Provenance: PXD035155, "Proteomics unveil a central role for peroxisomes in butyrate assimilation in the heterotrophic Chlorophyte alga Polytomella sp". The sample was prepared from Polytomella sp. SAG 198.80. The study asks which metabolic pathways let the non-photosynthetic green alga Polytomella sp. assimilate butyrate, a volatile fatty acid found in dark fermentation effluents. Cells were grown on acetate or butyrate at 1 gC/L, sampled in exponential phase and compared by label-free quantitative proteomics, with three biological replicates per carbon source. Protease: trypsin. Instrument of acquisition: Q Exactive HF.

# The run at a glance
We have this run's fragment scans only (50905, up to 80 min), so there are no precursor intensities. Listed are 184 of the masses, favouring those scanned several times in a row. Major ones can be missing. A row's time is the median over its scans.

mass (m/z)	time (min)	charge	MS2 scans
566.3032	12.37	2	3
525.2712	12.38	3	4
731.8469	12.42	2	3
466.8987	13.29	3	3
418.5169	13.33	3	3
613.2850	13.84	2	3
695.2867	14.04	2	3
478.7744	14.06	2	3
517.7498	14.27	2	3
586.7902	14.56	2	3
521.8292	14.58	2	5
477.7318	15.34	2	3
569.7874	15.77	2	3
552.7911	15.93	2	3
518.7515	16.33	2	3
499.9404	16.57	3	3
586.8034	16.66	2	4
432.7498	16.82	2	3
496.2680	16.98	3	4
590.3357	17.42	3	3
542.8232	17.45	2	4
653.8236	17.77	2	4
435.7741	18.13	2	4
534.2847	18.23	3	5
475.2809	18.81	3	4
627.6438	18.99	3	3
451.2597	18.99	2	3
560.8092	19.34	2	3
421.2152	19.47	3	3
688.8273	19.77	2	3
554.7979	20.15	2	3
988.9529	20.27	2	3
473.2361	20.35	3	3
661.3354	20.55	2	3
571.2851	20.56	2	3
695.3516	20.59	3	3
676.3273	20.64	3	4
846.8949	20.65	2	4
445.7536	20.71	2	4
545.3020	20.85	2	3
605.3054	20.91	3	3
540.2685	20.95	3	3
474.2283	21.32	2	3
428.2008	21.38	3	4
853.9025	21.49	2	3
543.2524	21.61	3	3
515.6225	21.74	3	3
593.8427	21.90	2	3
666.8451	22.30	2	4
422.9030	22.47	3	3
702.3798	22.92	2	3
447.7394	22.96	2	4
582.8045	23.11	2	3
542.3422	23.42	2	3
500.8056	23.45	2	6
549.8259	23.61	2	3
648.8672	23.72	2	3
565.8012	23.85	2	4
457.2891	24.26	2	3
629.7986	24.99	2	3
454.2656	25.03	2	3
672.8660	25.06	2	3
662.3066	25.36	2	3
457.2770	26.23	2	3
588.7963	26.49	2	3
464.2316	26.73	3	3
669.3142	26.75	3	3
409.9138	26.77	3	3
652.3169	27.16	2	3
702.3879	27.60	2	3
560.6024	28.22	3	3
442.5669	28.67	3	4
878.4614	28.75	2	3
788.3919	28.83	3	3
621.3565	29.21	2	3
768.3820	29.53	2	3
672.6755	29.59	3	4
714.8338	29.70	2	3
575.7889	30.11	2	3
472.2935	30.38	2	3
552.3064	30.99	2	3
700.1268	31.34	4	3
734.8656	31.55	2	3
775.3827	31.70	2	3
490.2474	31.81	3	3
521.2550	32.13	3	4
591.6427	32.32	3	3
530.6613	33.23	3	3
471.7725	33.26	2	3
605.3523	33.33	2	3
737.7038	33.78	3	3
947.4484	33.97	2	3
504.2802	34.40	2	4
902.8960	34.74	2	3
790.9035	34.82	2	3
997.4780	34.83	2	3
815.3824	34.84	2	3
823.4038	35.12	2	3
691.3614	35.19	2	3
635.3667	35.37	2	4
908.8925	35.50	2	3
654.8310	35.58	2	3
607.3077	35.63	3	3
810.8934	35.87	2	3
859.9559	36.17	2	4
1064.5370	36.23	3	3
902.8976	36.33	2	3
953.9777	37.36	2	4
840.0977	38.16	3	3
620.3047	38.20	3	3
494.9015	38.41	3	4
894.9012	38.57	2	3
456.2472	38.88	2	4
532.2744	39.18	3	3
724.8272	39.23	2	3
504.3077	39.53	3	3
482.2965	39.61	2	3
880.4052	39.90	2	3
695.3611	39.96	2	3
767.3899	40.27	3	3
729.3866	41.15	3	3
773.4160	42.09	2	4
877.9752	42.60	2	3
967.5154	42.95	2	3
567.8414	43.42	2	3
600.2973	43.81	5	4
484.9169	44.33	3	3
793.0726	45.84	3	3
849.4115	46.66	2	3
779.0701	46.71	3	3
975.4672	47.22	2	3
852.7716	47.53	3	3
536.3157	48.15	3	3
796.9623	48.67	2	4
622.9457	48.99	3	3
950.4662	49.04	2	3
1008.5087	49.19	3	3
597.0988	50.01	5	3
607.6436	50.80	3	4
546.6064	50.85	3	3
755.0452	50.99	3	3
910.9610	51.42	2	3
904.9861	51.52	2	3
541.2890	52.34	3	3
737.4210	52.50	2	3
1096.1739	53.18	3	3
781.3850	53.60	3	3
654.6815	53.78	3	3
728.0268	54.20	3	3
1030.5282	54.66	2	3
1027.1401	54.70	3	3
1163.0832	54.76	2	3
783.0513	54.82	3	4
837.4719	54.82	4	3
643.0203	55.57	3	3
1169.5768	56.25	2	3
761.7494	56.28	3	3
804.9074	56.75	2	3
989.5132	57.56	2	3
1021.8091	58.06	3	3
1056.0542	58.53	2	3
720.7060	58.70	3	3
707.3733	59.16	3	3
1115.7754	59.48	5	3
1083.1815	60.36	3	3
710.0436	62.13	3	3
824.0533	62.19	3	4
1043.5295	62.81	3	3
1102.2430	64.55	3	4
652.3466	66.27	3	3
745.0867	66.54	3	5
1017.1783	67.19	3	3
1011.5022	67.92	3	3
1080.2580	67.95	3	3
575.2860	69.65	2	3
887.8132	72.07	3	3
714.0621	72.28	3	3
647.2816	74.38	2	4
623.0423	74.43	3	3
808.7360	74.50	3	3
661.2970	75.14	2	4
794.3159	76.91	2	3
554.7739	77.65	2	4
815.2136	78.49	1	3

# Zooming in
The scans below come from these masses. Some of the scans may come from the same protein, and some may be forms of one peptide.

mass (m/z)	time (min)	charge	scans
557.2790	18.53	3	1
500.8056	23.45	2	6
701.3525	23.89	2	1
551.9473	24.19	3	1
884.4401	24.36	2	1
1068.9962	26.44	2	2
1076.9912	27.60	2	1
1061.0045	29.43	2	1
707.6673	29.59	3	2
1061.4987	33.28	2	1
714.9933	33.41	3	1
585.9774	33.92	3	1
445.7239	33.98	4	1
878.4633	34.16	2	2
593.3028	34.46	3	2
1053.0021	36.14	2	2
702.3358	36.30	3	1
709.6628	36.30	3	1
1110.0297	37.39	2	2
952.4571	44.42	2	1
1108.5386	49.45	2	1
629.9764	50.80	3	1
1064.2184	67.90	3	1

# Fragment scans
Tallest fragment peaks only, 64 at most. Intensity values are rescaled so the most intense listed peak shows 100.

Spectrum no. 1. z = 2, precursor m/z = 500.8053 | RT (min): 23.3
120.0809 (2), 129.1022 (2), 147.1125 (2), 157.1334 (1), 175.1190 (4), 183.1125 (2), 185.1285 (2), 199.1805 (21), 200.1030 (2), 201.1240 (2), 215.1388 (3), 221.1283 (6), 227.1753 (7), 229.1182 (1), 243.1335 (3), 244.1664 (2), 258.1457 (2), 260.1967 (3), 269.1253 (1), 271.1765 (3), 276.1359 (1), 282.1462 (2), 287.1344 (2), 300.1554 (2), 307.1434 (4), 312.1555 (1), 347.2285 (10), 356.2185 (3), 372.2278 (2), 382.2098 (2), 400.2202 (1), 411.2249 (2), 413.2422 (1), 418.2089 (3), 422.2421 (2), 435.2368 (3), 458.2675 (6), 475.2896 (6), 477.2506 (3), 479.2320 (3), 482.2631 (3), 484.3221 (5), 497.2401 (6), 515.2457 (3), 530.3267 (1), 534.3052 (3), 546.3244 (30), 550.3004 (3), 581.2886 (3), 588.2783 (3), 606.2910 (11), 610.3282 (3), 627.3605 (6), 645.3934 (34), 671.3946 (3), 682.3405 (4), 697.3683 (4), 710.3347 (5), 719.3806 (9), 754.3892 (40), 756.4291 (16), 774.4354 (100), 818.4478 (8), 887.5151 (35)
Identified fragments: y1-18 = 129.1022; y1 = 147.1125; int(SL-18) = 183.1125; a2 = 199.1805; int(AQ) = 200.1030; int(SL) = 201.1240; int(LE-28) = 215.1388; b2 = 227.1753; int(EV) = 229.1182; int(LE) = 243.1335; y2 = 260.1967; int(AQS-18) = 269.1253; int(EVA-18) = 282.1462; int(AQS) = 287.1344; int(EVA) = 300.1554; y3 = 347.2285; b3 = 356.2185; int(AQSL) = 400.2202; int(LEVA) = 413.2422; y4 = 475.2896; y5 = 546.3244; y6 = 645.3934; y7-18 = 756.4291; y7 = 774.4354; y8 = 887.5151
Peptide matches:
* LLEVAQSLK: 99%

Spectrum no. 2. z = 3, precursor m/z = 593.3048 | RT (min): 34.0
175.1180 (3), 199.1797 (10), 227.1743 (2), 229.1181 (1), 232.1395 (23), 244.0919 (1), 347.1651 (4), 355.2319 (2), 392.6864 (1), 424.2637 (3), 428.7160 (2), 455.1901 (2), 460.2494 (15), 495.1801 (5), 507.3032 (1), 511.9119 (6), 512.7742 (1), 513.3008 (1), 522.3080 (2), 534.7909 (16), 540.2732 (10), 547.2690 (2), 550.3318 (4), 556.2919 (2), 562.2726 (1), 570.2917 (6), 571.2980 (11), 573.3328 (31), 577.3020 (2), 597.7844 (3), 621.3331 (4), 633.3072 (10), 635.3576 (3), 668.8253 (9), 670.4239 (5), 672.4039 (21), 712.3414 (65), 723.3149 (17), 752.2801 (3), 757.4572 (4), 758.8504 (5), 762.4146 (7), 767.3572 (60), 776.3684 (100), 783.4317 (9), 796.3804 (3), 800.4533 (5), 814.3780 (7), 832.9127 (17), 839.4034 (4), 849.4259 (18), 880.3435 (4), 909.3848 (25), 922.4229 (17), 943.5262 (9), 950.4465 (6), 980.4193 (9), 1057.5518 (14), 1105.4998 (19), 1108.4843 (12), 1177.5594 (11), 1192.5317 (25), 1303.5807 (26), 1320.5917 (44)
Identified fragments: y1 = 175.1180; a2 = 199.1797; b2 = 227.1743; int(LD) = 229.1181; y2 = 232.1395; y3 = 347.1651; b3 = 355.2319; y4 = 460.2494; b5 = 513.3008; y5 = 573.3328; y11^2 = 597.7844; y12^2 = 633.3072; y13^2 = 668.8253; y6 = 672.4039; y14^2 = 712.3414; y15-18^2 = 767.3572; y15^2 = 776.3684; y7-17 = 783.4317; y7 = 800.4533; y16^2 = 832.9127; y10 = 1057.5518
Peptide matches:
* LIQSAADEGAQVILDGR + a sodium ion in place of a proton (+21.982 Da) (site open): 90%

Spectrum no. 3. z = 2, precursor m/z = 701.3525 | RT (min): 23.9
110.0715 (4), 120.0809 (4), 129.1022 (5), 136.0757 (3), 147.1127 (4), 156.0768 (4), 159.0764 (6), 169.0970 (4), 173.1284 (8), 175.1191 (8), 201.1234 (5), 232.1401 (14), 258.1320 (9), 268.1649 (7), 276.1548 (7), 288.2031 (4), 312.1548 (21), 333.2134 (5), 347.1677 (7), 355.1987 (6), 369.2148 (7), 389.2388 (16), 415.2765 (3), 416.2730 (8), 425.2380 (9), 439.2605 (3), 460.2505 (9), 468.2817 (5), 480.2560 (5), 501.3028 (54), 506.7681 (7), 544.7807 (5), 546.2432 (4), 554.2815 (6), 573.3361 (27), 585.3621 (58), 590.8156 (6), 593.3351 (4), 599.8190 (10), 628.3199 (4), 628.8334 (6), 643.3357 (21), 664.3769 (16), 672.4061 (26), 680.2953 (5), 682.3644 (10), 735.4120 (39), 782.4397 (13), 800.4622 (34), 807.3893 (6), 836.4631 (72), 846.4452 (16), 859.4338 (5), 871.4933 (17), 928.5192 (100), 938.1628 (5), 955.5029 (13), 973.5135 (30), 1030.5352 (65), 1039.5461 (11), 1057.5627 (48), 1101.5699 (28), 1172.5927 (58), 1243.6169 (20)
Compared with scan 2, the neutral mass is about 376.20 Da lighter. Recurring here: that scan's y1, y2, y3, y4, y5, y6, y7 and y10.
Identified fragments: b2 = 159.0764; y1 = 175.1191; y2 = 232.1401; y3 = 347.1677; y4 = 460.2505; y5 = 573.3361; y6 = 672.4061; y7 = 800.4622; y8 = 871.4933; y9 = 928.5192; y10-18 = 1039.5461; y10 = 1057.5627; y11 = 1172.5927; y12 = 1243.6169
Peptide matches:
* SAADEGAQVILDGR: 99%

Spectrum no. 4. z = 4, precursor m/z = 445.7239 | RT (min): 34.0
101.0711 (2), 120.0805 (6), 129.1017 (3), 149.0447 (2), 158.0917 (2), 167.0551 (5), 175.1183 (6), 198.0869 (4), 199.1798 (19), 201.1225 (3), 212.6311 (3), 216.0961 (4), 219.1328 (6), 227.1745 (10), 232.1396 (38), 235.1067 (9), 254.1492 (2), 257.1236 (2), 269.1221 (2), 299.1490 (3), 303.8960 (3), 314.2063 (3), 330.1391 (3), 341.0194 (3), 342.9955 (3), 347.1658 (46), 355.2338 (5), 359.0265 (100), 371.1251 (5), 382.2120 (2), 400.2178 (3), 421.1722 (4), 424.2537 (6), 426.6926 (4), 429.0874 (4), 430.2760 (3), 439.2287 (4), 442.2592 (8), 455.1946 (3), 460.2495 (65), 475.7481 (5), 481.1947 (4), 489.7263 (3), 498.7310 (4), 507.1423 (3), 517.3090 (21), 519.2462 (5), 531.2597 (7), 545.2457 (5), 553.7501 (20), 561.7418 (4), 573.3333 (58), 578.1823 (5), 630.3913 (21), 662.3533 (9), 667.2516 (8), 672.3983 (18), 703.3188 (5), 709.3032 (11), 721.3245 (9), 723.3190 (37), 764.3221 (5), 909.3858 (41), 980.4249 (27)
Relative to scan 2, the neutral mass is about 1.97 Da heavier. The peaks in common include scan 2's b2, b3, y1, y2, y3, y4, y5 and y6.
Identified fragments: Imm-Q = 101.0711; y1-17 = 158.0917; y1 = 175.1183; int(QS-18) = 198.0869; a2 = 199.1798; int(QS) = 216.0961; b2 = 227.1745; y2 = 232.1396; int(GAQ) = 257.1236; y3-17 = 330.1391; y3 = 347.1658; b3 = 355.2338; int(IQSA) = 400.2178; b4-18 = 424.2537; y4 = 460.2495; y5 = 573.3333; y6 = 672.3983; b7 = 723.3190; b9 = 909.3858; b10 = 980.4249
Peptide matches:
* LIQSAADEGAQVILDGR with an aluminium ion in place of three protons (+23.958 Da); the site is not settled: 90%

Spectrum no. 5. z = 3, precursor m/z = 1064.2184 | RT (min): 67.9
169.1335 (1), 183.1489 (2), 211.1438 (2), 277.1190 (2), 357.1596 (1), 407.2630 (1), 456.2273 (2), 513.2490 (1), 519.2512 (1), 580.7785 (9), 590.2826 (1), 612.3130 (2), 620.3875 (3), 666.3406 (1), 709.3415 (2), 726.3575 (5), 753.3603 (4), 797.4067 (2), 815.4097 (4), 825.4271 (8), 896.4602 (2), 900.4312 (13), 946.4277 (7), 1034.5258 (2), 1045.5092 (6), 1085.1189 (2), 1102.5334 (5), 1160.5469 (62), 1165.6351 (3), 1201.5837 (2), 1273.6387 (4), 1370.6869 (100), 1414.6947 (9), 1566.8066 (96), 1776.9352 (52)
Identified fragments: int(PI-28) = 183.1489; int(PI) = 211.1438; b2 = 277.1190; int(PAGM) = 357.1596; int(VPIP) = 407.2630; int(PAGMV) = 456.2273; int(PAGMVG) = 513.2490; b4 = 519.2512; y9^2 = 580.7785; b5 = 590.2826; y5 = 666.3406; y6 = 753.3603; y7 = 900.4312; b9 = 946.4277; b10 = 1045.5092; b11 = 1102.5334; y9 = 1160.5469; b12 = 1201.5837; y10 = 1273.6387; y11 = 1370.6869; b14 = 1414.6947; y13 = 1566.8066; y15 = 1776.9352
Peptide matches:
* FELEAPAGMVGVNVPIPVPLPYFSFTGWR: 99%

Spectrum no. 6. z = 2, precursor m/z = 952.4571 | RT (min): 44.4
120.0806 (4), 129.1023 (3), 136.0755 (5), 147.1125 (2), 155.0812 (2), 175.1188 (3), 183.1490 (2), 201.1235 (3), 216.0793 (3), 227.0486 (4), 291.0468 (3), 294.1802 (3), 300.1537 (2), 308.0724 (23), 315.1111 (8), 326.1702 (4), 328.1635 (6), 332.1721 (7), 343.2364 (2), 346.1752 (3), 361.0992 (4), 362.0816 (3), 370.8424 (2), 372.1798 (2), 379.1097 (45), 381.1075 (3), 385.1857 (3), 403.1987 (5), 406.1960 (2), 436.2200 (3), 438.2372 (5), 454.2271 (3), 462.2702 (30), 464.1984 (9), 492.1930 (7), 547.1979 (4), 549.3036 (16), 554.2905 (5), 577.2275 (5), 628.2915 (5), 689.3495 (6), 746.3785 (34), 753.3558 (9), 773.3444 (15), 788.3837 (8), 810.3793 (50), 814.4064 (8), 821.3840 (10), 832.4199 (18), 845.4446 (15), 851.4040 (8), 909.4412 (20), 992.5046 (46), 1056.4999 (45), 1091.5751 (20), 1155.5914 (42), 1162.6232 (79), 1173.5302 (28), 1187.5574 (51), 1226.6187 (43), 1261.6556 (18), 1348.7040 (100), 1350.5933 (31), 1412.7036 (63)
Identified fragments: Imm-F = 120.0806; y1-18 = 129.1023; y1 = 147.1125; y2 = 294.1802; b2 = 308.0724; b3-64 = 315.1111; b3-18 = 361.0992; b3 = 379.1097; int(SPAF) = 403.1987; y4 = 462.2702; a4 = 464.1984; b4 = 492.1930; y5 = 549.3036; y8-64 = 746.3785; y7 = 753.3558; y8 = 810.3793; y9-64 = 845.4446; y9 = 909.4412; y11 = 1155.5914; y12-64 = 1162.6232; y12 = 1226.6187
Peptide matches:
* C(cam)M(ox)AISVAVFVGGM(ox)SPAFK: 99%

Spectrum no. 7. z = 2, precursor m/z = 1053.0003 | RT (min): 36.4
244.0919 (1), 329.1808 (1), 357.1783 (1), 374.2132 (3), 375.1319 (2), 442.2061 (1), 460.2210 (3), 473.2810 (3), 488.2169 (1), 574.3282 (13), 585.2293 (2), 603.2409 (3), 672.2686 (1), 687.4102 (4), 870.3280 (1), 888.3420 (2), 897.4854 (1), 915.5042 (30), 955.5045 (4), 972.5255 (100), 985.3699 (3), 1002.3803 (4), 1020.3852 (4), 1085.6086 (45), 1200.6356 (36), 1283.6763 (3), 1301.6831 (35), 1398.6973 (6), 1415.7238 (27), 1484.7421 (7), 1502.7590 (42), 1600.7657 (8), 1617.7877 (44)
Identified fragments: int(GEG) = 244.0919; int(TVQ) = 329.1808; int(GEGL) = 357.1783; y3 = 374.2132; b4 = 375.1319; a5 = 460.2210; y4 = 473.2810; b5 = 488.2169; y5 = 574.3282; b6-18 = 585.2293; b6 = 603.2409; b7-18 = 672.2686; y6 = 687.4102; b9-17 = 888.3420; y8-18 = 897.4854; y8 = 915.5042; y9-17 = 955.5045; y9 = 972.5255; b10-18 = 1002.3803; b10 = 1020.3852; y10 = 1085.6086; y11 = 1200.6356; y12-18 = 1283.6763; y12 = 1301.6831; y13-17 = 1398.6973; y13 = 1415.7238; y14-18 = 1484.7421; y14 = 1502.7590; y15-17 = 1600.7657; y15 = 1617.7877
Peptide matches:
* MGEGLDSNTDIGPMITVQAR: 99%

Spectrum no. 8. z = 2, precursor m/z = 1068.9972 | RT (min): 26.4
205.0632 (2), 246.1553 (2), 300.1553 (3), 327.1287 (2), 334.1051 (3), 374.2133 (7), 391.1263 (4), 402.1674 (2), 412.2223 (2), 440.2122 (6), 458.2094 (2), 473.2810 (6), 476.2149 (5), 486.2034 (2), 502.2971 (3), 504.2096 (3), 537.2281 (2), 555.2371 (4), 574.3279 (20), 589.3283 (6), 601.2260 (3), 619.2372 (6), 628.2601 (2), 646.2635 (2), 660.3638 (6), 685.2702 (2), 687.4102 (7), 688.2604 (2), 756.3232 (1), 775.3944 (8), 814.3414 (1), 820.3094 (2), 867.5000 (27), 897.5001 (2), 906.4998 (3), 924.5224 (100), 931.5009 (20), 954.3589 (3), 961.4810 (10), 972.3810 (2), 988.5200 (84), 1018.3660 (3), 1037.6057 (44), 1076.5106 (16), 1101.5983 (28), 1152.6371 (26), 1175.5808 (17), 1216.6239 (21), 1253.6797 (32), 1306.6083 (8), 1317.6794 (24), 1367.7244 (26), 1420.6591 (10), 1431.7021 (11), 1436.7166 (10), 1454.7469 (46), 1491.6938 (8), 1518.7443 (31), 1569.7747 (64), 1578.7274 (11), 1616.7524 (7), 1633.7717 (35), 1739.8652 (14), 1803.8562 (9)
Compared with scan 7, the neutral mass is about 31.99 Da heavier. Recurring here: scan 7's y3, y4, y5 and y6.
Identified fragments: b2 = 205.0632; y2 = 246.1553; int(EGL) = 300.1553; b4-64 = 327.1287; b3 = 334.1051; y3 = 374.2133; b4 = 391.1263; b5-64 = 440.2122; y4 = 473.2810; a5 = 476.2149; b5-18 = 486.2034; b5 = 504.2096; b6-64 = 555.2371; y5 = 574.3279; b6-18 = 601.2260; b6 = 619.2372; y6 = 687.4102; b7-18 = 688.2604; b8 = 820.3094; y8-64 = 867.5000; y9-64 = 924.5224; y8 = 931.5009; b10-64 = 972.3810; y9 = 988.5200; b10-18 = 1018.3660; y10-64 = 1037.6057; y10 = 1101.5983; y11-64 = 1152.6371; y11 = 1216.6239; y12-64 = 1253.6797; y12 = 1317.6794; y13-64 = 1367.7244; y14-64 = 1454.7469; y14 = 1518.7443; y15-64 = 1569.7747; y15-17 = 1616.7524; y15 = 1633.7717
Peptide matches:
* M(ox)GEGLDSNTDIGPM(ox)ITVQAR: 99%

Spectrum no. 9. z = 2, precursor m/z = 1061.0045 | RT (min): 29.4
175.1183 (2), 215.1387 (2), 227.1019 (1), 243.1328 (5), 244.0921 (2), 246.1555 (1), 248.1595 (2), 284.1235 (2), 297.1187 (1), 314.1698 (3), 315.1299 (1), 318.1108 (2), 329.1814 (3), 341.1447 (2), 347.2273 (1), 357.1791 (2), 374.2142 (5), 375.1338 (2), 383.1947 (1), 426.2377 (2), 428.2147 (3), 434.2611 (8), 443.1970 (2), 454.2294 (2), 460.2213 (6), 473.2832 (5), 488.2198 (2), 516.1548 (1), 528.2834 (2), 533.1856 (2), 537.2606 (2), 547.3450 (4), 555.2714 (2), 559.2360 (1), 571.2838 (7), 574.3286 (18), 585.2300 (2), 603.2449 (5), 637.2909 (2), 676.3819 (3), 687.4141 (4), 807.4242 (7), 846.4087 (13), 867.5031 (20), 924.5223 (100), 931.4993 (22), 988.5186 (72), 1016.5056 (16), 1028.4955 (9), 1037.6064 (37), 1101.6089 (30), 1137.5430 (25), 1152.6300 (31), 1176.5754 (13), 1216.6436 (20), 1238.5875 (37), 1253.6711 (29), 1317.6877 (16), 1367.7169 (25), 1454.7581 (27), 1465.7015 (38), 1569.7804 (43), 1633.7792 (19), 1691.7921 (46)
Relative to scan 8, this peptide measures about 15.99 Da lighter. Shared peaks include scan 8's y5, y6, y8, y9, y10, y11, y12 and y15. Moved by the same mass: scan 8's b3 to 318.1108, b4 to 375.1338, b5 to 488.2198, b6 to 603.2449.
Identified fragments: y1 = 175.1183; int(GEG) = 244.0921; y2 = 246.1555; b3 = 318.1108; int(TVQ) = 329.1814; int(GEGL) = 357.1791; y3 = 374.2142; b4 = 375.1338; int(DIGP) = 383.1947; a5 = 460.2213; y4 = 473.2832; b5 = 488.2198; y5 = 574.3286; b6-18 = 585.2300; b6 = 603.2449; y6 = 687.4141; y8-64 = 867.5031; y9-64 = 924.5223; y8 = 931.4993; y9 = 988.5186; y10-64 = 1037.6064; y10 = 1101.6089; y11-64 = 1152.6300; y11 = 1216.6436; y12 = 1317.6877; y14-64 = 1454.7581; y15-64 = 1569.7804; y15 = 1633.7792
Peptide matches:
* MGEGLDSNTDIGPM(ox)ITVQAR: 99%

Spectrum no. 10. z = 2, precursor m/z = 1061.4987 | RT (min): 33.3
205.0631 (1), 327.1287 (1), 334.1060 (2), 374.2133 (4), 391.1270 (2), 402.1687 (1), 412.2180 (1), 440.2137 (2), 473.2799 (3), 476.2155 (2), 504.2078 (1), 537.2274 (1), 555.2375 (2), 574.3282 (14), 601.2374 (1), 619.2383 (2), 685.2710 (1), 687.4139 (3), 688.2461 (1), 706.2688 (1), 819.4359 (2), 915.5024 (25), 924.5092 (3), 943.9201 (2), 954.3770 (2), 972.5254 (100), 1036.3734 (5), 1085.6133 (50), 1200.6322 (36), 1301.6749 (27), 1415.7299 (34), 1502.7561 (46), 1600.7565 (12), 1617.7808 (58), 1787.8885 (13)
Identified fragments: b2 = 205.0631; b4-64 = 327.1287; b3 = 334.1060; y3 = 374.2133; b4 = 391.1270; b5-64 = 440.2137; y4 = 473.2799; a5 = 476.2155; b5 = 504.2078; b6-64 = 555.2375; y5 = 574.3282; b6 = 619.2383; y6 = 687.4139; b7 = 706.2688; y8 = 915.5024; y9 = 972.5254; b10 = 1036.3734; y10 = 1085.6133; y11 = 1200.6322; y12 = 1301.6749; y13 = 1415.7299; y14 = 1502.7561; y15-17 = 1600.7565; y15 = 1617.7808; y17 = 1787.8885
Peptide matches:
* M(ox)GEGLDSNTDIGPMITVQAR isolated at M+1: 99%

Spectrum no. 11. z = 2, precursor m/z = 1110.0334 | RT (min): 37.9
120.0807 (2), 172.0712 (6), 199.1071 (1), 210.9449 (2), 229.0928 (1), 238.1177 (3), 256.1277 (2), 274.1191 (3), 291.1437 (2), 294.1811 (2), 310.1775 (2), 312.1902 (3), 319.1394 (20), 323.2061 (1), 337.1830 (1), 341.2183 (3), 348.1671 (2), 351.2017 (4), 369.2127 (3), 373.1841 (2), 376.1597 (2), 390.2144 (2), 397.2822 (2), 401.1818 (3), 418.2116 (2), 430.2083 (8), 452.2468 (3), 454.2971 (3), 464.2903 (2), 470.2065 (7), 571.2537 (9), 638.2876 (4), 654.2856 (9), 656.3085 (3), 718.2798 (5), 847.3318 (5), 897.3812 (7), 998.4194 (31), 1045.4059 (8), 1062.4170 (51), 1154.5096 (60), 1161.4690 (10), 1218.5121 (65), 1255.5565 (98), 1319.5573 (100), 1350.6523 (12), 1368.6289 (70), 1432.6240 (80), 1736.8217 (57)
Identified fragments: Imm-F = 120.0807; b2 = 172.0712; int(PT) = 199.1071; int(GPT-18) = 238.1177; int(GPT) = 256.1277; a3 = 291.1437; int(PTI-18) = 294.1811; y2 = 310.1775; int(PTI) = 312.1902; b3 = 319.1394; int(GPTI) = 369.2127; a4 = 390.2144; b4-17 = 401.1818; b4 = 418.2116; y3 = 470.2065; y4 = 571.2537; y5-64 = 654.2856; b7-17 = 656.3085; y6 = 847.3318; y7-64 = 897.3812; y8-64 = 998.4194; y8 = 1062.4170; y10-64 = 1154.5096; y10 = 1218.5121; y11-64 = 1255.5565; y11 = 1319.5573
Peptide matches:
* GNFVGPTIITGVTNEM(ox)TC(cam)YK isolated at M+1: 99%

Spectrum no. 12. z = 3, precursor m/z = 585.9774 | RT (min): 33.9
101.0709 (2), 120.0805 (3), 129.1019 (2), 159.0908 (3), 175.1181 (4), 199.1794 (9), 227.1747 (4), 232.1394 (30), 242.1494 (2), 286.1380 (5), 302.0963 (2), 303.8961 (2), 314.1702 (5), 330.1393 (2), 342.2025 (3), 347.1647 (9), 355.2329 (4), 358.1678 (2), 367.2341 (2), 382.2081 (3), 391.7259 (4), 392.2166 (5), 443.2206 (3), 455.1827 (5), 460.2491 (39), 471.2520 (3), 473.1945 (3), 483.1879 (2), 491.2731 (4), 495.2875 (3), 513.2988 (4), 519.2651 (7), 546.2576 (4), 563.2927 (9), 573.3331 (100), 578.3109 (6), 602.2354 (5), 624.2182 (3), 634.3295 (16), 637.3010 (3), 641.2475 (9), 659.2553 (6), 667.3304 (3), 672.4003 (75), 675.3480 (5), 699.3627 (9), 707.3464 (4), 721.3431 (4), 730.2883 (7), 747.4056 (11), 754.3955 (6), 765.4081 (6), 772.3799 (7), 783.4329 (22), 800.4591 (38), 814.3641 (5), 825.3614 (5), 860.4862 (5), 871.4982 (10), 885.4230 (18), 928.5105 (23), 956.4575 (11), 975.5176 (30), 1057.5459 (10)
Against scan 2, this peptide measures about 21.98 Da lighter. Shared peaks include scan 2's y1, y2, y3, y4, y5, y6, y7 and y10.
Identified fragments: Imm-Q = 101.0709; y1 = 175.1181; a2 = 199.1794; b2 = 227.1747; y2 = 232.1394; int(IQ) = 242.1494; int(LDG) = 286.1380; int(DEG) = 302.0963; y3-17 = 330.1393; int(ILD) = 342.2025; y3 = 347.1647; b3 = 355.2329; int(QSAA) = 358.1678; y7-18^2 = 391.7259; y7-17^2 = 392.2166; y4-17 = 443.2206; y4 = 460.2491; b5-18 = 495.2875; b5 = 513.2988; y5 = 573.3331; y6 = 672.4003; b7 = 699.3627; y7-17 = 783.4329; y7 = 800.4591; y8 = 871.4982; b9 = 885.4230; y9 = 928.5105; b10 = 956.4575; y10 = 1057.5459
Peptide matches:
* LIQSAADEGAQVILDGR: 99%

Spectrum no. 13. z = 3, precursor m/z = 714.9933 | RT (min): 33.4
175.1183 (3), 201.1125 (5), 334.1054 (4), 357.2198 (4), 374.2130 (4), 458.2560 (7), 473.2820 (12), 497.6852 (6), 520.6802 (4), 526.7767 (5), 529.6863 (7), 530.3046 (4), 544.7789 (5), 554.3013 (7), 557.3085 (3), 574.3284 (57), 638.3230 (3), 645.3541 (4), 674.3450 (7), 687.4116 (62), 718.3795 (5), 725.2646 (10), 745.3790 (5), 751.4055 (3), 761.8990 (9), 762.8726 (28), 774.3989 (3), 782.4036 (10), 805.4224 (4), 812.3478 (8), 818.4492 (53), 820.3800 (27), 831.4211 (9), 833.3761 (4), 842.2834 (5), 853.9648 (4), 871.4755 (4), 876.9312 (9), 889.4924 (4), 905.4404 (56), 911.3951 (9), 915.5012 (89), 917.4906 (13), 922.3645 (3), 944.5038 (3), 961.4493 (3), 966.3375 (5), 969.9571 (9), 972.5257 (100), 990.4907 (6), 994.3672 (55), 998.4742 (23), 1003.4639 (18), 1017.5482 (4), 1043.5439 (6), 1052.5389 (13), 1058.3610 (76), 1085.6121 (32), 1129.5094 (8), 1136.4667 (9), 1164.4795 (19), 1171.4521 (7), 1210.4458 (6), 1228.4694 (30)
Against scan 8, the neutral mass is about 5.98 Da heavier. Shared peaks include scan 8's b3, y3, y4, y5 and y6.
Identified fragments: y1 = 175.1183; b3 = 334.1054; y3 = 374.2130; y8^2 = 458.2560; y4 = 473.2820; y5-17 = 557.3085; y5 = 574.3284; y6 = 687.4116; y7 = 818.4492; y15^2 = 820.3800; b8 = 842.2834; y16^2 = 876.9312; y17^2 = 905.4404; y8 = 915.5012; y18-17^2 = 961.4493; y18^2 = 969.9571; y9 = 972.5257; b10-64 = 994.3672; y19^2 = 998.4742; b10 = 1058.3610; y10 = 1085.6121; b12-64 = 1164.4795; b11 = 1171.4521; b12-18 = 1210.4458; b12 = 1228.4694
Peptide matches:
* M(ox)GEGLDSNTDIGPMITVQAR with a sodium ion in place of a proton (+21.982 Da) (unlocalised): 90%

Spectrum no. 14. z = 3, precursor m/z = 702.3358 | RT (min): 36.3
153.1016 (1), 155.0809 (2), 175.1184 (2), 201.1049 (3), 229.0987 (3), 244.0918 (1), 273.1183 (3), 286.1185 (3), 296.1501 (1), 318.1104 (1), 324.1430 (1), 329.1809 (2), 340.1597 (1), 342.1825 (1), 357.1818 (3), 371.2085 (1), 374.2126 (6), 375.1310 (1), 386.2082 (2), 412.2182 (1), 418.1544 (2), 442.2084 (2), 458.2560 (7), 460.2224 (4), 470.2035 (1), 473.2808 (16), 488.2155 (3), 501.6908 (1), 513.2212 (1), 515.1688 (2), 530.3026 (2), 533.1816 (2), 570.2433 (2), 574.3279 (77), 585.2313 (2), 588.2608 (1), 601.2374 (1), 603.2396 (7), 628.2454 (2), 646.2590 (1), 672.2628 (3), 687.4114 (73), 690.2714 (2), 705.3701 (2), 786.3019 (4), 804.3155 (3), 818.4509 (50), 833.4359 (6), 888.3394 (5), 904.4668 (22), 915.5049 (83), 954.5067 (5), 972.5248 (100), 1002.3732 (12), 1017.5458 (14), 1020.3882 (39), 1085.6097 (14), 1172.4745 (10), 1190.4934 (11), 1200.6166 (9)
Same neutral mass as scan 7, in a different charge state and at about the same time. Shared peaks include that scan's b10, y3, y4, y5, y6, y8, y9 and y10.
Identified fragments: int(GP) = 155.0809; y1 = 175.1184; int(PM-28) = 201.1049; int(PM) = 229.0987; int(GEG) = 244.0918; int(GPM) = 286.1185; b3 = 318.1104; int(TVQ) = 329.1809; int(PMI) = 342.1825; y3 = 374.2126; b4 = 375.1310; int(DSNT) = 418.1544; y8^2 = 458.2560; a5 = 460.2224; b5-18 = 470.2035; y4 = 473.2808; b5 = 488.2155; y5 = 574.3279; b6-18 = 585.2313; b6 = 603.2396; b7-18 = 672.2628; y6 = 687.4114; b7 = 690.2714; b8-18 = 786.3019; b8 = 804.3155; y7 = 818.4509; b9-17 = 888.3394; y8 = 915.5049; y9-18 = 954.5067; y9 = 972.5248; b10-18 = 1002.3732; b10 = 1020.3882; y10 = 1085.6097; b12-18 = 1172.4745; b12 = 1190.4934
Peptide matches:
* MGEGLDSNTDIGPMITVQAR: 99%

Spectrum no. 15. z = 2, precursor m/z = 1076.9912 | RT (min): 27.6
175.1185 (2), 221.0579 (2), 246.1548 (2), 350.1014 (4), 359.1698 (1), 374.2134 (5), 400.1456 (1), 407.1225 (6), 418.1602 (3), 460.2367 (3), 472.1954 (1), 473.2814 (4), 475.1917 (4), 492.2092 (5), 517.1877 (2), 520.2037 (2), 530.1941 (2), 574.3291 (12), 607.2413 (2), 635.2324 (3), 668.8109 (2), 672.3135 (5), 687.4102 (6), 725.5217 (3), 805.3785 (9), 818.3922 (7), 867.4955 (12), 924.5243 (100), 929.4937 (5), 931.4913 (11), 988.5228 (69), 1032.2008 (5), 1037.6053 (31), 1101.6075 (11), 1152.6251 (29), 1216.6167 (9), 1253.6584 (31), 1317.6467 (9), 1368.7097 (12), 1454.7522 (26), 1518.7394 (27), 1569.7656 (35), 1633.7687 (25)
Against scan 8, this peptide measures about 15.99 Da heavier. The peaks in common include scan 8's y5, y6, y8, y9, y10, y11, y14 and y15. Shifted by that mass: that scan's b2 to 221.0579, b3 to 350.1014, b4 to 407.1225, b5 to 520.2037, b6 to 635.2324.
Identified fragments: y1 = 175.1185; b2 = 221.0579; y2 = 246.1548; b3 = 350.1014; y3 = 374.2134; b4 = 407.1225; y4 = 473.2814; a5 = 492.2092; b5 = 520.2037; y5 = 574.3291; a6 = 607.2413; b6 = 635.2324; y6 = 687.4102; y8-64 = 867.4955; y9-64 = 924.5243; y8 = 931.4913; y9 = 988.5228; y10-64 = 1037.6053; y10 = 1101.6075; y11 = 1216.6167; y14-64 = 1454.7522; y14 = 1518.7394; y15 = 1633.7687
Peptide matches:
* M(diox)GEGLDSNTDIGPM(ox)ITVQAR: 85%

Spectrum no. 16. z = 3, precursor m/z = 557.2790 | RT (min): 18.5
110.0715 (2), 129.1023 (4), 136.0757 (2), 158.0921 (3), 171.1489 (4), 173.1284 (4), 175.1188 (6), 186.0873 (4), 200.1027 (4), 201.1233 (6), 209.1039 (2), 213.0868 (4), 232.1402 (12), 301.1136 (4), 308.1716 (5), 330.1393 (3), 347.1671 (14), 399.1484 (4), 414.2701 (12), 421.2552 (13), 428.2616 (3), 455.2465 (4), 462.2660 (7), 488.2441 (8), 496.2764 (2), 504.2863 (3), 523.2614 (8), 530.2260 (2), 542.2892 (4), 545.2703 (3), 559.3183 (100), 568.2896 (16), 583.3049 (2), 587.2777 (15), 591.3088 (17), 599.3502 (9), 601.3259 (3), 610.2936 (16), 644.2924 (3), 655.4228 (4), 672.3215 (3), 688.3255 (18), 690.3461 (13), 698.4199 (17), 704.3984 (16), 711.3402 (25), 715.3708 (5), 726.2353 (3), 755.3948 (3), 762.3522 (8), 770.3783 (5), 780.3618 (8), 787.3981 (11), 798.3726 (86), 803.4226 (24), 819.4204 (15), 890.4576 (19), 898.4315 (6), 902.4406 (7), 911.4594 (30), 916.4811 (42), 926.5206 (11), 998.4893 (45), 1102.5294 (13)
Identified fragments: Imm-H = 110.0715; y1-17 = 158.0921; y1 = 175.1188; b2 = 209.1039; b3 = 308.1716; b4 = 421.2552; y4 = 462.2660; b5 = 568.2896; y5 = 591.3088; y6 = 704.3984; b7-18 = 762.3522; y7 = 819.4204; y8 = 890.4576; b9-64 = 902.4406; y10 = 1102.5294
Peptide matches:
* HAVIM(ox)PDADIESTVR: 99%

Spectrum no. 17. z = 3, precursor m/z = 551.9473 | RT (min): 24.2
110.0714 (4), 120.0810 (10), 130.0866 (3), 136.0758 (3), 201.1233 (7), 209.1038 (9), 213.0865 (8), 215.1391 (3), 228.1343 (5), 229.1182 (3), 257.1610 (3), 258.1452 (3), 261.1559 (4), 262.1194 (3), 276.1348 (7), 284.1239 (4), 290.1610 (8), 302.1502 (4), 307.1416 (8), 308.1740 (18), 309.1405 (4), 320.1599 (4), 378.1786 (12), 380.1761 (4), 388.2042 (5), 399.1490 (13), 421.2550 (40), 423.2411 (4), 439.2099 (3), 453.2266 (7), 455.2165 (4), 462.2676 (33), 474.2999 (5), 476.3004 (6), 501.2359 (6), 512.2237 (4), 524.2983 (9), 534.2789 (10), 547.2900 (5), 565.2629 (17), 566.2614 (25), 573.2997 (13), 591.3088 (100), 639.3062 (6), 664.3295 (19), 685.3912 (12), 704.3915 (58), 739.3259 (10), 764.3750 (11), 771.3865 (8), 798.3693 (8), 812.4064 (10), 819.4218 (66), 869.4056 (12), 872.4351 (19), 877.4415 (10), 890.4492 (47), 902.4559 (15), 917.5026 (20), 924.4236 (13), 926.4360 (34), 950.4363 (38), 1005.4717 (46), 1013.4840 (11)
Relative to scan 16, the neutral mass is about 16.00 Da lighter. Shared peaks include that scan's b2, b3, b4, y4, y5, y6, y7 and y8.
Identified fragments: Imm-H = 110.0714; int(TV) = 201.1233; b2 = 209.1038; int(PD) = 213.0865; int(DI) = 229.1182; y2-17 = 257.1610; int(PDA) = 284.1239; b3-18 = 290.1610; b3 = 308.1740; int(PDAD) = 399.1490; b4 = 421.2550; y4 = 462.2676; b5-18 = 534.2789; y5-18 = 573.2997; y5 = 591.3088; y6 = 704.3915; b7 = 764.3750; y7 = 819.4218; y8-18 = 872.4351; y8 = 890.4492; b9 = 950.4363; y9 = 1005.4717
Peptide matches:
* HAVIMPDADIESTVR: 99%

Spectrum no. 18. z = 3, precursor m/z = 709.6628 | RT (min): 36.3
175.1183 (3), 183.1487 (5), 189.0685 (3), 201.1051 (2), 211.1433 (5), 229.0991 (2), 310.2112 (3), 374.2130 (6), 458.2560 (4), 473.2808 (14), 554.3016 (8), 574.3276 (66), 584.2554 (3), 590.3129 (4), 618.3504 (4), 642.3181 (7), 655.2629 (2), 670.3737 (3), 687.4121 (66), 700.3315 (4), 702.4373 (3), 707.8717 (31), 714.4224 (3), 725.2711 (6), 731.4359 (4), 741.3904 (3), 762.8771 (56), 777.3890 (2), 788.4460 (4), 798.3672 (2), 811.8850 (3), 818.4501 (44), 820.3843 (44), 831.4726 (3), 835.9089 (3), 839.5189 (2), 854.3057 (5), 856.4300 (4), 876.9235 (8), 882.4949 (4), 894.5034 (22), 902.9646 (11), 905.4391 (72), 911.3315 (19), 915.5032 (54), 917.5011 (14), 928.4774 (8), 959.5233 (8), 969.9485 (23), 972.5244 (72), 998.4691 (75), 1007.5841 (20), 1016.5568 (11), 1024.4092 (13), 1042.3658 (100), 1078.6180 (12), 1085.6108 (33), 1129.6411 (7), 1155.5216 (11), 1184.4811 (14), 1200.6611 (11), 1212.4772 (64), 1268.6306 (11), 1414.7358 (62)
Relative to scan 13, this peptide measures about 15.99 Da lighter. Recurring here: that scan's y8, y8^2, y9, y10, y15^2, y16^2, y17^2 and y19^2. Moved by the same mass: that scan's b10 to 1042.3658, b12 to 1212.4772.
Identified fragments: y1 = 175.1183; b2 = 189.0685; int(PM-28) = 201.1051; int(PM) = 229.0991; y3 = 374.2130; y8^2 = 458.2560; y4 = 473.2808; y5 = 574.3276; y6 = 687.4121; y7 = 818.4501; y15^2 = 820.3843; y16^2 = 876.9235; y17^2 = 905.4391; y8 = 915.5032; y9 = 972.5244; y19^2 = 998.4691; b10 = 1042.3658; y10 = 1085.6108; a12 = 1184.4811; b12 = 1212.4772
Peptide matches:
* MGEGLDSNTDIGPMITVQAR with a sodium ion in place of a proton (+21.982 Da); the site is not settled: 90%

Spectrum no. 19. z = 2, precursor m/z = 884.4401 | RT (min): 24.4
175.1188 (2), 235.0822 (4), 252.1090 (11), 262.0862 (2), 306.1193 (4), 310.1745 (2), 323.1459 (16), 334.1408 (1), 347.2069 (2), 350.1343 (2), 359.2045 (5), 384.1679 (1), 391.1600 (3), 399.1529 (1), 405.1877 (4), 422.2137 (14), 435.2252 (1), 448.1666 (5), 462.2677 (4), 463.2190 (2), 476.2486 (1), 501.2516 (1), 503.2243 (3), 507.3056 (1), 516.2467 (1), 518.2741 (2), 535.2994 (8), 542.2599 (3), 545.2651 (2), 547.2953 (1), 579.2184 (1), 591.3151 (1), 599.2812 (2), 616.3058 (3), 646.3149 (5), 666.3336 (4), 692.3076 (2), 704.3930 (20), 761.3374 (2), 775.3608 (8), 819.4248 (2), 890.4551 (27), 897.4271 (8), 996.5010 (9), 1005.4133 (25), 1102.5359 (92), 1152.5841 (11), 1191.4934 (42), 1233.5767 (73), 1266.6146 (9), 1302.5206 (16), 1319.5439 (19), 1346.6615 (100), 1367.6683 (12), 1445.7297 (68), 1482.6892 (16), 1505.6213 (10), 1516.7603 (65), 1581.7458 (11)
Against scan 17, this peptide measures about 114.05 Da heavier. Recurring here: scan 17's y4, y5, y6, y7 and y8. Shifted by that mass: scan 17's b2 to 323.1459 (b3 here), b3 to 422.2137 (b4 here), b4 to 535.2994 (b5 here).
Identified fragments: y1 = 175.1188; b2-17 = 235.0822; b2 = 252.1090; b3-17 = 306.1193; b3 = 323.1459; int(PDAD) = 399.1529; b4-17 = 405.1877; b4 = 422.2137; y4 = 462.2677; a5 = 507.3056; b5-17 = 518.2741; b5 = 535.2994; y5 = 591.3151; b6 = 666.3336; y6 = 704.3930; y7 = 819.4248; y8 = 890.4551; y10 = 1102.5359; y11 = 1233.5767; y12 = 1346.6615; y13 = 1445.7297; y14 = 1516.7603
Peptide matches:
* NHAVIMPDADIESTVR: 99%

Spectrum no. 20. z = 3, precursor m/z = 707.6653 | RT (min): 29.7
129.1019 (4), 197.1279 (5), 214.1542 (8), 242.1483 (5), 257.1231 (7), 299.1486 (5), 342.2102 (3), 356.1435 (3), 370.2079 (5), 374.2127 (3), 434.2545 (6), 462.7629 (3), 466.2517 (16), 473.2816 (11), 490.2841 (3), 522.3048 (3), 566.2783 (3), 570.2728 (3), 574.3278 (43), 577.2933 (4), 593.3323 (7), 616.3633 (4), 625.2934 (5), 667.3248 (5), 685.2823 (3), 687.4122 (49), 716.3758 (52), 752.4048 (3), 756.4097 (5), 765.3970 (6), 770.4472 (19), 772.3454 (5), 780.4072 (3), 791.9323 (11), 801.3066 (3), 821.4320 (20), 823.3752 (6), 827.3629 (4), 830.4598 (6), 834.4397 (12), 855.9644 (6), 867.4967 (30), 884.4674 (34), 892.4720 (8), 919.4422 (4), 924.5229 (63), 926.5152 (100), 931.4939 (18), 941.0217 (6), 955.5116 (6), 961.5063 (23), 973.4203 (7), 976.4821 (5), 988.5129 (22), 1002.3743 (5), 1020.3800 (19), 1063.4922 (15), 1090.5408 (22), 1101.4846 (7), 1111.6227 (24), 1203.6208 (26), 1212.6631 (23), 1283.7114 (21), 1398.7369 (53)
The same neutral mass as scan 9, at another charge and at about the same time. The peaks in common include scan 9's y3, y4, y5, y6, y8 and y9.
Identified fragments: y3 = 374.2127; y8-64^2 = 434.2545; y8^2 = 466.2517; y4 = 473.2816; y5 = 574.3278; y6 = 687.4122; y13^2 = 716.3758; y7-64 = 770.4472; y7 = 834.4397; y8-64 = 867.4967; y9-64 = 924.5229; y8 = 931.4939; y9 = 988.5129; b10-18 = 1002.3743; b10 = 1020.3800
Peptide matches:
* MGEGLDSNTDIGPM(ox)ITVQAR: 90%

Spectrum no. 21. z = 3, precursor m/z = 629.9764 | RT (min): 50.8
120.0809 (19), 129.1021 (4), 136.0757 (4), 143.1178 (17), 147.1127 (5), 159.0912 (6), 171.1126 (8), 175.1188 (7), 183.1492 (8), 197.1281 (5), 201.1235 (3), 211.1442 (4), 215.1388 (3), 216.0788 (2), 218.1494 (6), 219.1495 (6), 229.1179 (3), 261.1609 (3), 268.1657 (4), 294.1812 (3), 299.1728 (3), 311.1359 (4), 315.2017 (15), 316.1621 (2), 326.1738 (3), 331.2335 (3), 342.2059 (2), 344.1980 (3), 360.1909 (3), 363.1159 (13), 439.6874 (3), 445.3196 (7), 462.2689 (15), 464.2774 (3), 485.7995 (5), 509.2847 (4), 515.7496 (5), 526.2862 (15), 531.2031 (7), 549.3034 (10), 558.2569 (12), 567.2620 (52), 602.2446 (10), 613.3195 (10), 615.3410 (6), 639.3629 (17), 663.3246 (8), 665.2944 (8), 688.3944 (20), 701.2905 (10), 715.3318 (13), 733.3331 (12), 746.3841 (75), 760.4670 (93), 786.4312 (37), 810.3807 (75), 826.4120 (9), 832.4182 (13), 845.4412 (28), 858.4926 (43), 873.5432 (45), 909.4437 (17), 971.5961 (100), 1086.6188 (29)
Against scan 6, this peptide measures about 15.99 Da lighter. Recurring here: that scan's y1, y2, y4, y5, y8 and y9. Shifted by that mass: scan 6's b3 to 363.1159.
Identified fragments: Imm-F = 120.0809; y1-18 = 129.1021; y1 = 147.1127; y2 = 294.1812; b3 = 363.1159; y4 = 462.2689; y5 = 549.3034; b7-18 = 715.3318; b7 = 733.3331; y8-64 = 746.3841; y8 = 810.3807; y9 = 909.4437
Peptide matches:
* C(cam)MAISVAVFVGGM(ox)SPAFK: 99%

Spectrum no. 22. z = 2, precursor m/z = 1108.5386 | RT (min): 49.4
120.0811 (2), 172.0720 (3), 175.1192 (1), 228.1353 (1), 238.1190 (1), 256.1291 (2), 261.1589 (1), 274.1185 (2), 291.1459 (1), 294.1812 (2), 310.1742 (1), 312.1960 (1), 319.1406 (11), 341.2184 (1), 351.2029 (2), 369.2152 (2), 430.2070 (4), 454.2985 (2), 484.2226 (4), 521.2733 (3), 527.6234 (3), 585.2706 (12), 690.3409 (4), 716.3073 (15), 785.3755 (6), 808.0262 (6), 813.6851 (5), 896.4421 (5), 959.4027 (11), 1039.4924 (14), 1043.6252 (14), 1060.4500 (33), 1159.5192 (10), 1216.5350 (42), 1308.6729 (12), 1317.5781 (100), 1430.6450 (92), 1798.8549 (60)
Identified fragments: Imm-F = 120.0811; b2 = 172.0720; int(GPT-18) = 238.1190; int(GPT) = 256.1291; a3 = 291.1459; y2 = 310.1742; b3 = 319.1406; int(GPTI) = 369.2152; y3 = 484.2226; y4 = 585.2706; y5 = 716.3073; y7 = 959.4027; y8 = 1060.4500; y9 = 1159.5192; y10 = 1216.5350; y11 = 1317.5781; y12 = 1430.6450; y16 = 1798.8549
Peptide matches:
* GNFVGPTIITGVTNEMTC(pam)YK: 90%

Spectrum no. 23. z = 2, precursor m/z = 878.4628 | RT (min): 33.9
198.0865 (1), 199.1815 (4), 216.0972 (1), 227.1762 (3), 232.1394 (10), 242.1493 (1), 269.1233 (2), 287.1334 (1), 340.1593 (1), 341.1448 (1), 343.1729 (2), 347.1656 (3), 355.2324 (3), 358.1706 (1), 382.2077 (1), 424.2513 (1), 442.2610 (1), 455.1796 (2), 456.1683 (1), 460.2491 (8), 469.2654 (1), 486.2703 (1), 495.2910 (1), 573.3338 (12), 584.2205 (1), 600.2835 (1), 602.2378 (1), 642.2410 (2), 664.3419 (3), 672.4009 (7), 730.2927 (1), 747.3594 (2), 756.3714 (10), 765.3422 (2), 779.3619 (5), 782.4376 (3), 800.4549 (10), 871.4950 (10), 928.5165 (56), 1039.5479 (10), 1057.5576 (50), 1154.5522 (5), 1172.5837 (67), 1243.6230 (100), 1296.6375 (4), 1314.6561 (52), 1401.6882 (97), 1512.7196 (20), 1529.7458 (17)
The same neutral mass as scan 12, at another charge and at about the same time. Recurring here: scan 12's y3, y4, y5, y6, y7, y8, y9 and y10.
Identified fragments: int(QS-18) = 198.0865; a2 = 199.1815; int(QS) = 216.0972; b2 = 227.1762; y2 = 232.1394; int(IQ) = 242.1493; int(QSA-18) = 269.1233; int(QSA) = 287.1334; y3 = 347.1656; b3 = 355.2324; int(QSAA) = 358.1706; b4-18 = 424.2513; b4 = 442.2610; y4 = 460.2491; b5-18 = 495.2910; y5 = 573.3338; y6 = 672.4009; y15-18^2 = 756.3714; y7 = 800.4549; y8 = 871.4950; y9 = 928.5165; y10-18 = 1039.5479; y10 = 1057.5576; y11 = 1172.5837; y12 = 1243.6230; y13-18 = 1296.6375; y13 = 1314.6561; y14 = 1401.6882; y15-17 = 1512.7196; y15 = 1529.7458
Peptide matches:
* LIQSAADEGAQVILDGR: 99%

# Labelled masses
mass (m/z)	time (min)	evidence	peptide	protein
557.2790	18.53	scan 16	HAVIM(ox)PDADIESTVR	methylmalonate-semialdehyde dehydrogenase (CoA acylating) (A0A7S0UIT6)
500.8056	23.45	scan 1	LLEVAQSLK	methylmalonate-semialdehyde dehydrogenase (CoA acylating) (A0A7S0UIT6)
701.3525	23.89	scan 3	SAADEGAQVILDGR	methylmalonate-semialdehyde dehydrogenase (CoA acylating) (A0A7S0UIT6)
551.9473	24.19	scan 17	HAVIMPDADIESTVR	methylmalonate-semialdehyde dehydrogenase (CoA acylating) (A0A7S0UIT6)
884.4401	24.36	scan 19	NHAVIMPDADIESTVR	methylmalonate-semialdehyde dehydrogenase (CoA acylating) (A0A7S0UIT6)
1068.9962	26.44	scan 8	M(ox)GEGLDSNTDIGPM(ox)ITVQAR	methylmalonate-semialdehyde dehydrogenase (CoA acylating) (A0A7S0UIT6)
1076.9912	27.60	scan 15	M(diox)GEGLDSNTDIGPM(ox)ITVQAR	methylmalonate-semialdehyde dehydrogenase (CoA acylating) (A0A7S0UIT6)
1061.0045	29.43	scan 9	MGEGLDSNTDIGPM(ox)ITVQAR	methylmalonate-semialdehyde dehydrogenase (CoA acylating) (A0A7S0UIT6)
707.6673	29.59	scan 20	MGEGLDSNTDIGPM(ox)ITVQAR	methylmalonate-semialdehyde dehydrogenase (CoA acylating) (A0A7S0UIT6)
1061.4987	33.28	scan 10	M(ox)GEGLDSNTDIGPMITVQAR isolated at M+1	methylmalonate-semialdehyde dehydrogenase (CoA acylating) (A0A7S0UIT6)
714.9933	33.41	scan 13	M(ox)GEGLDSNTDIGPMITVQAR and a sodium ion in place of a proton (+21.982 Da), position not fixed by the fragments	methylmalonate-semialdehyde dehydrogenase (CoA acylating) (A0A7S0UIT6)
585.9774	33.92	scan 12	LIQSAADEGAQVILDGR	methylmalonate-semialdehyde dehydrogenase (CoA acylating) (A0A7S0UIT6)
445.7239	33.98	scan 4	LIQSAADEGAQVILDGR, carrying an aluminium ion in place of three protons (+23.958 Da) at an undetermined site	methylmalonate-semialdehyde dehydrogenase (CoA acylating) (A0A7S0UIT6)
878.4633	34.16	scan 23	LIQSAADEGAQVILDGR	methylmalonate-semialdehyde dehydrogenase (CoA acylating) (A0A7S0UIT6)
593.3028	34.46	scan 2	LIQSAADEGAQVILDGR, carrying a sodium ion in place of a proton (+21.982 Da) at an undetermined site	methylmalonate-semialdehyde dehydrogenase (CoA acylating) (A0A7S0UIT6)
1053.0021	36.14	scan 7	MGEGLDSNTDIGPMITVQAR	methylmalonate-semialdehyde dehydrogenase (CoA acylating) (A0A7S0UIT6)
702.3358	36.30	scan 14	MGEGLDSNTDIGPMITVQAR	methylmalonate-semialdehyde dehydrogenase (CoA acylating) (A0A7S0UIT6)
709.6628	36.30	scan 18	MGEGLDSNTDIGPMITVQAR with a sodium ion in place of a proton (+21.982 Da) (unlocalised)	methylmalonate-semialdehyde dehydrogenase (CoA acylating) (A0A7S0UIT6)
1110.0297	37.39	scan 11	GNFVGPTIITGVTNEM(ox)TC(cam)YK isolated at M+1	methylmalonate-semialdehyde dehydrogenase (CoA acylating) (A0A7S0UIT6)
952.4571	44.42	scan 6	C(cam)M(ox)AISVAVFVGGM(ox)SPAFK	methylmalonate-semialdehyde dehydrogenase (CoA acylating) (A0A7S0UIT6)
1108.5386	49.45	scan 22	GNFVGPTIITGVTNEMTC(pam)YK	methylmalonate-semialdehyde dehydrogenase (CoA acylating) (A0A7S0UIT6)
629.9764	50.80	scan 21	C(cam)MAISVAVFVGGM(ox)SPAFK	methylmalonate-semialdehyde dehydrogenase (CoA acylating) (A0A7S0UIT6)
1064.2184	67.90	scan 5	FELEAPAGMVGVNVPIPVPLPYFSFTGWR	methylmalonate-semialdehyde dehydrogenase (CoA acylating) (A0A7S0UIT6)

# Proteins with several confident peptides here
- Scans 1, 2, 3, 4, 5, 6, 7, 8, 9, 10, 11, 12, 13, 14, 15, 16, 17, 18, 19, 20, 21, 22 and 23: 9 peptides of methylmalonate-semialdehyde dehydrogenase (CoA acylating) (PPAR00522_LOCUS416, A0A7S0UIT6, Polytomella parva). These scans cover residues 297-312, 326-343, 346-374, 380-396, 409-428 and 473-501 of its 574 residues.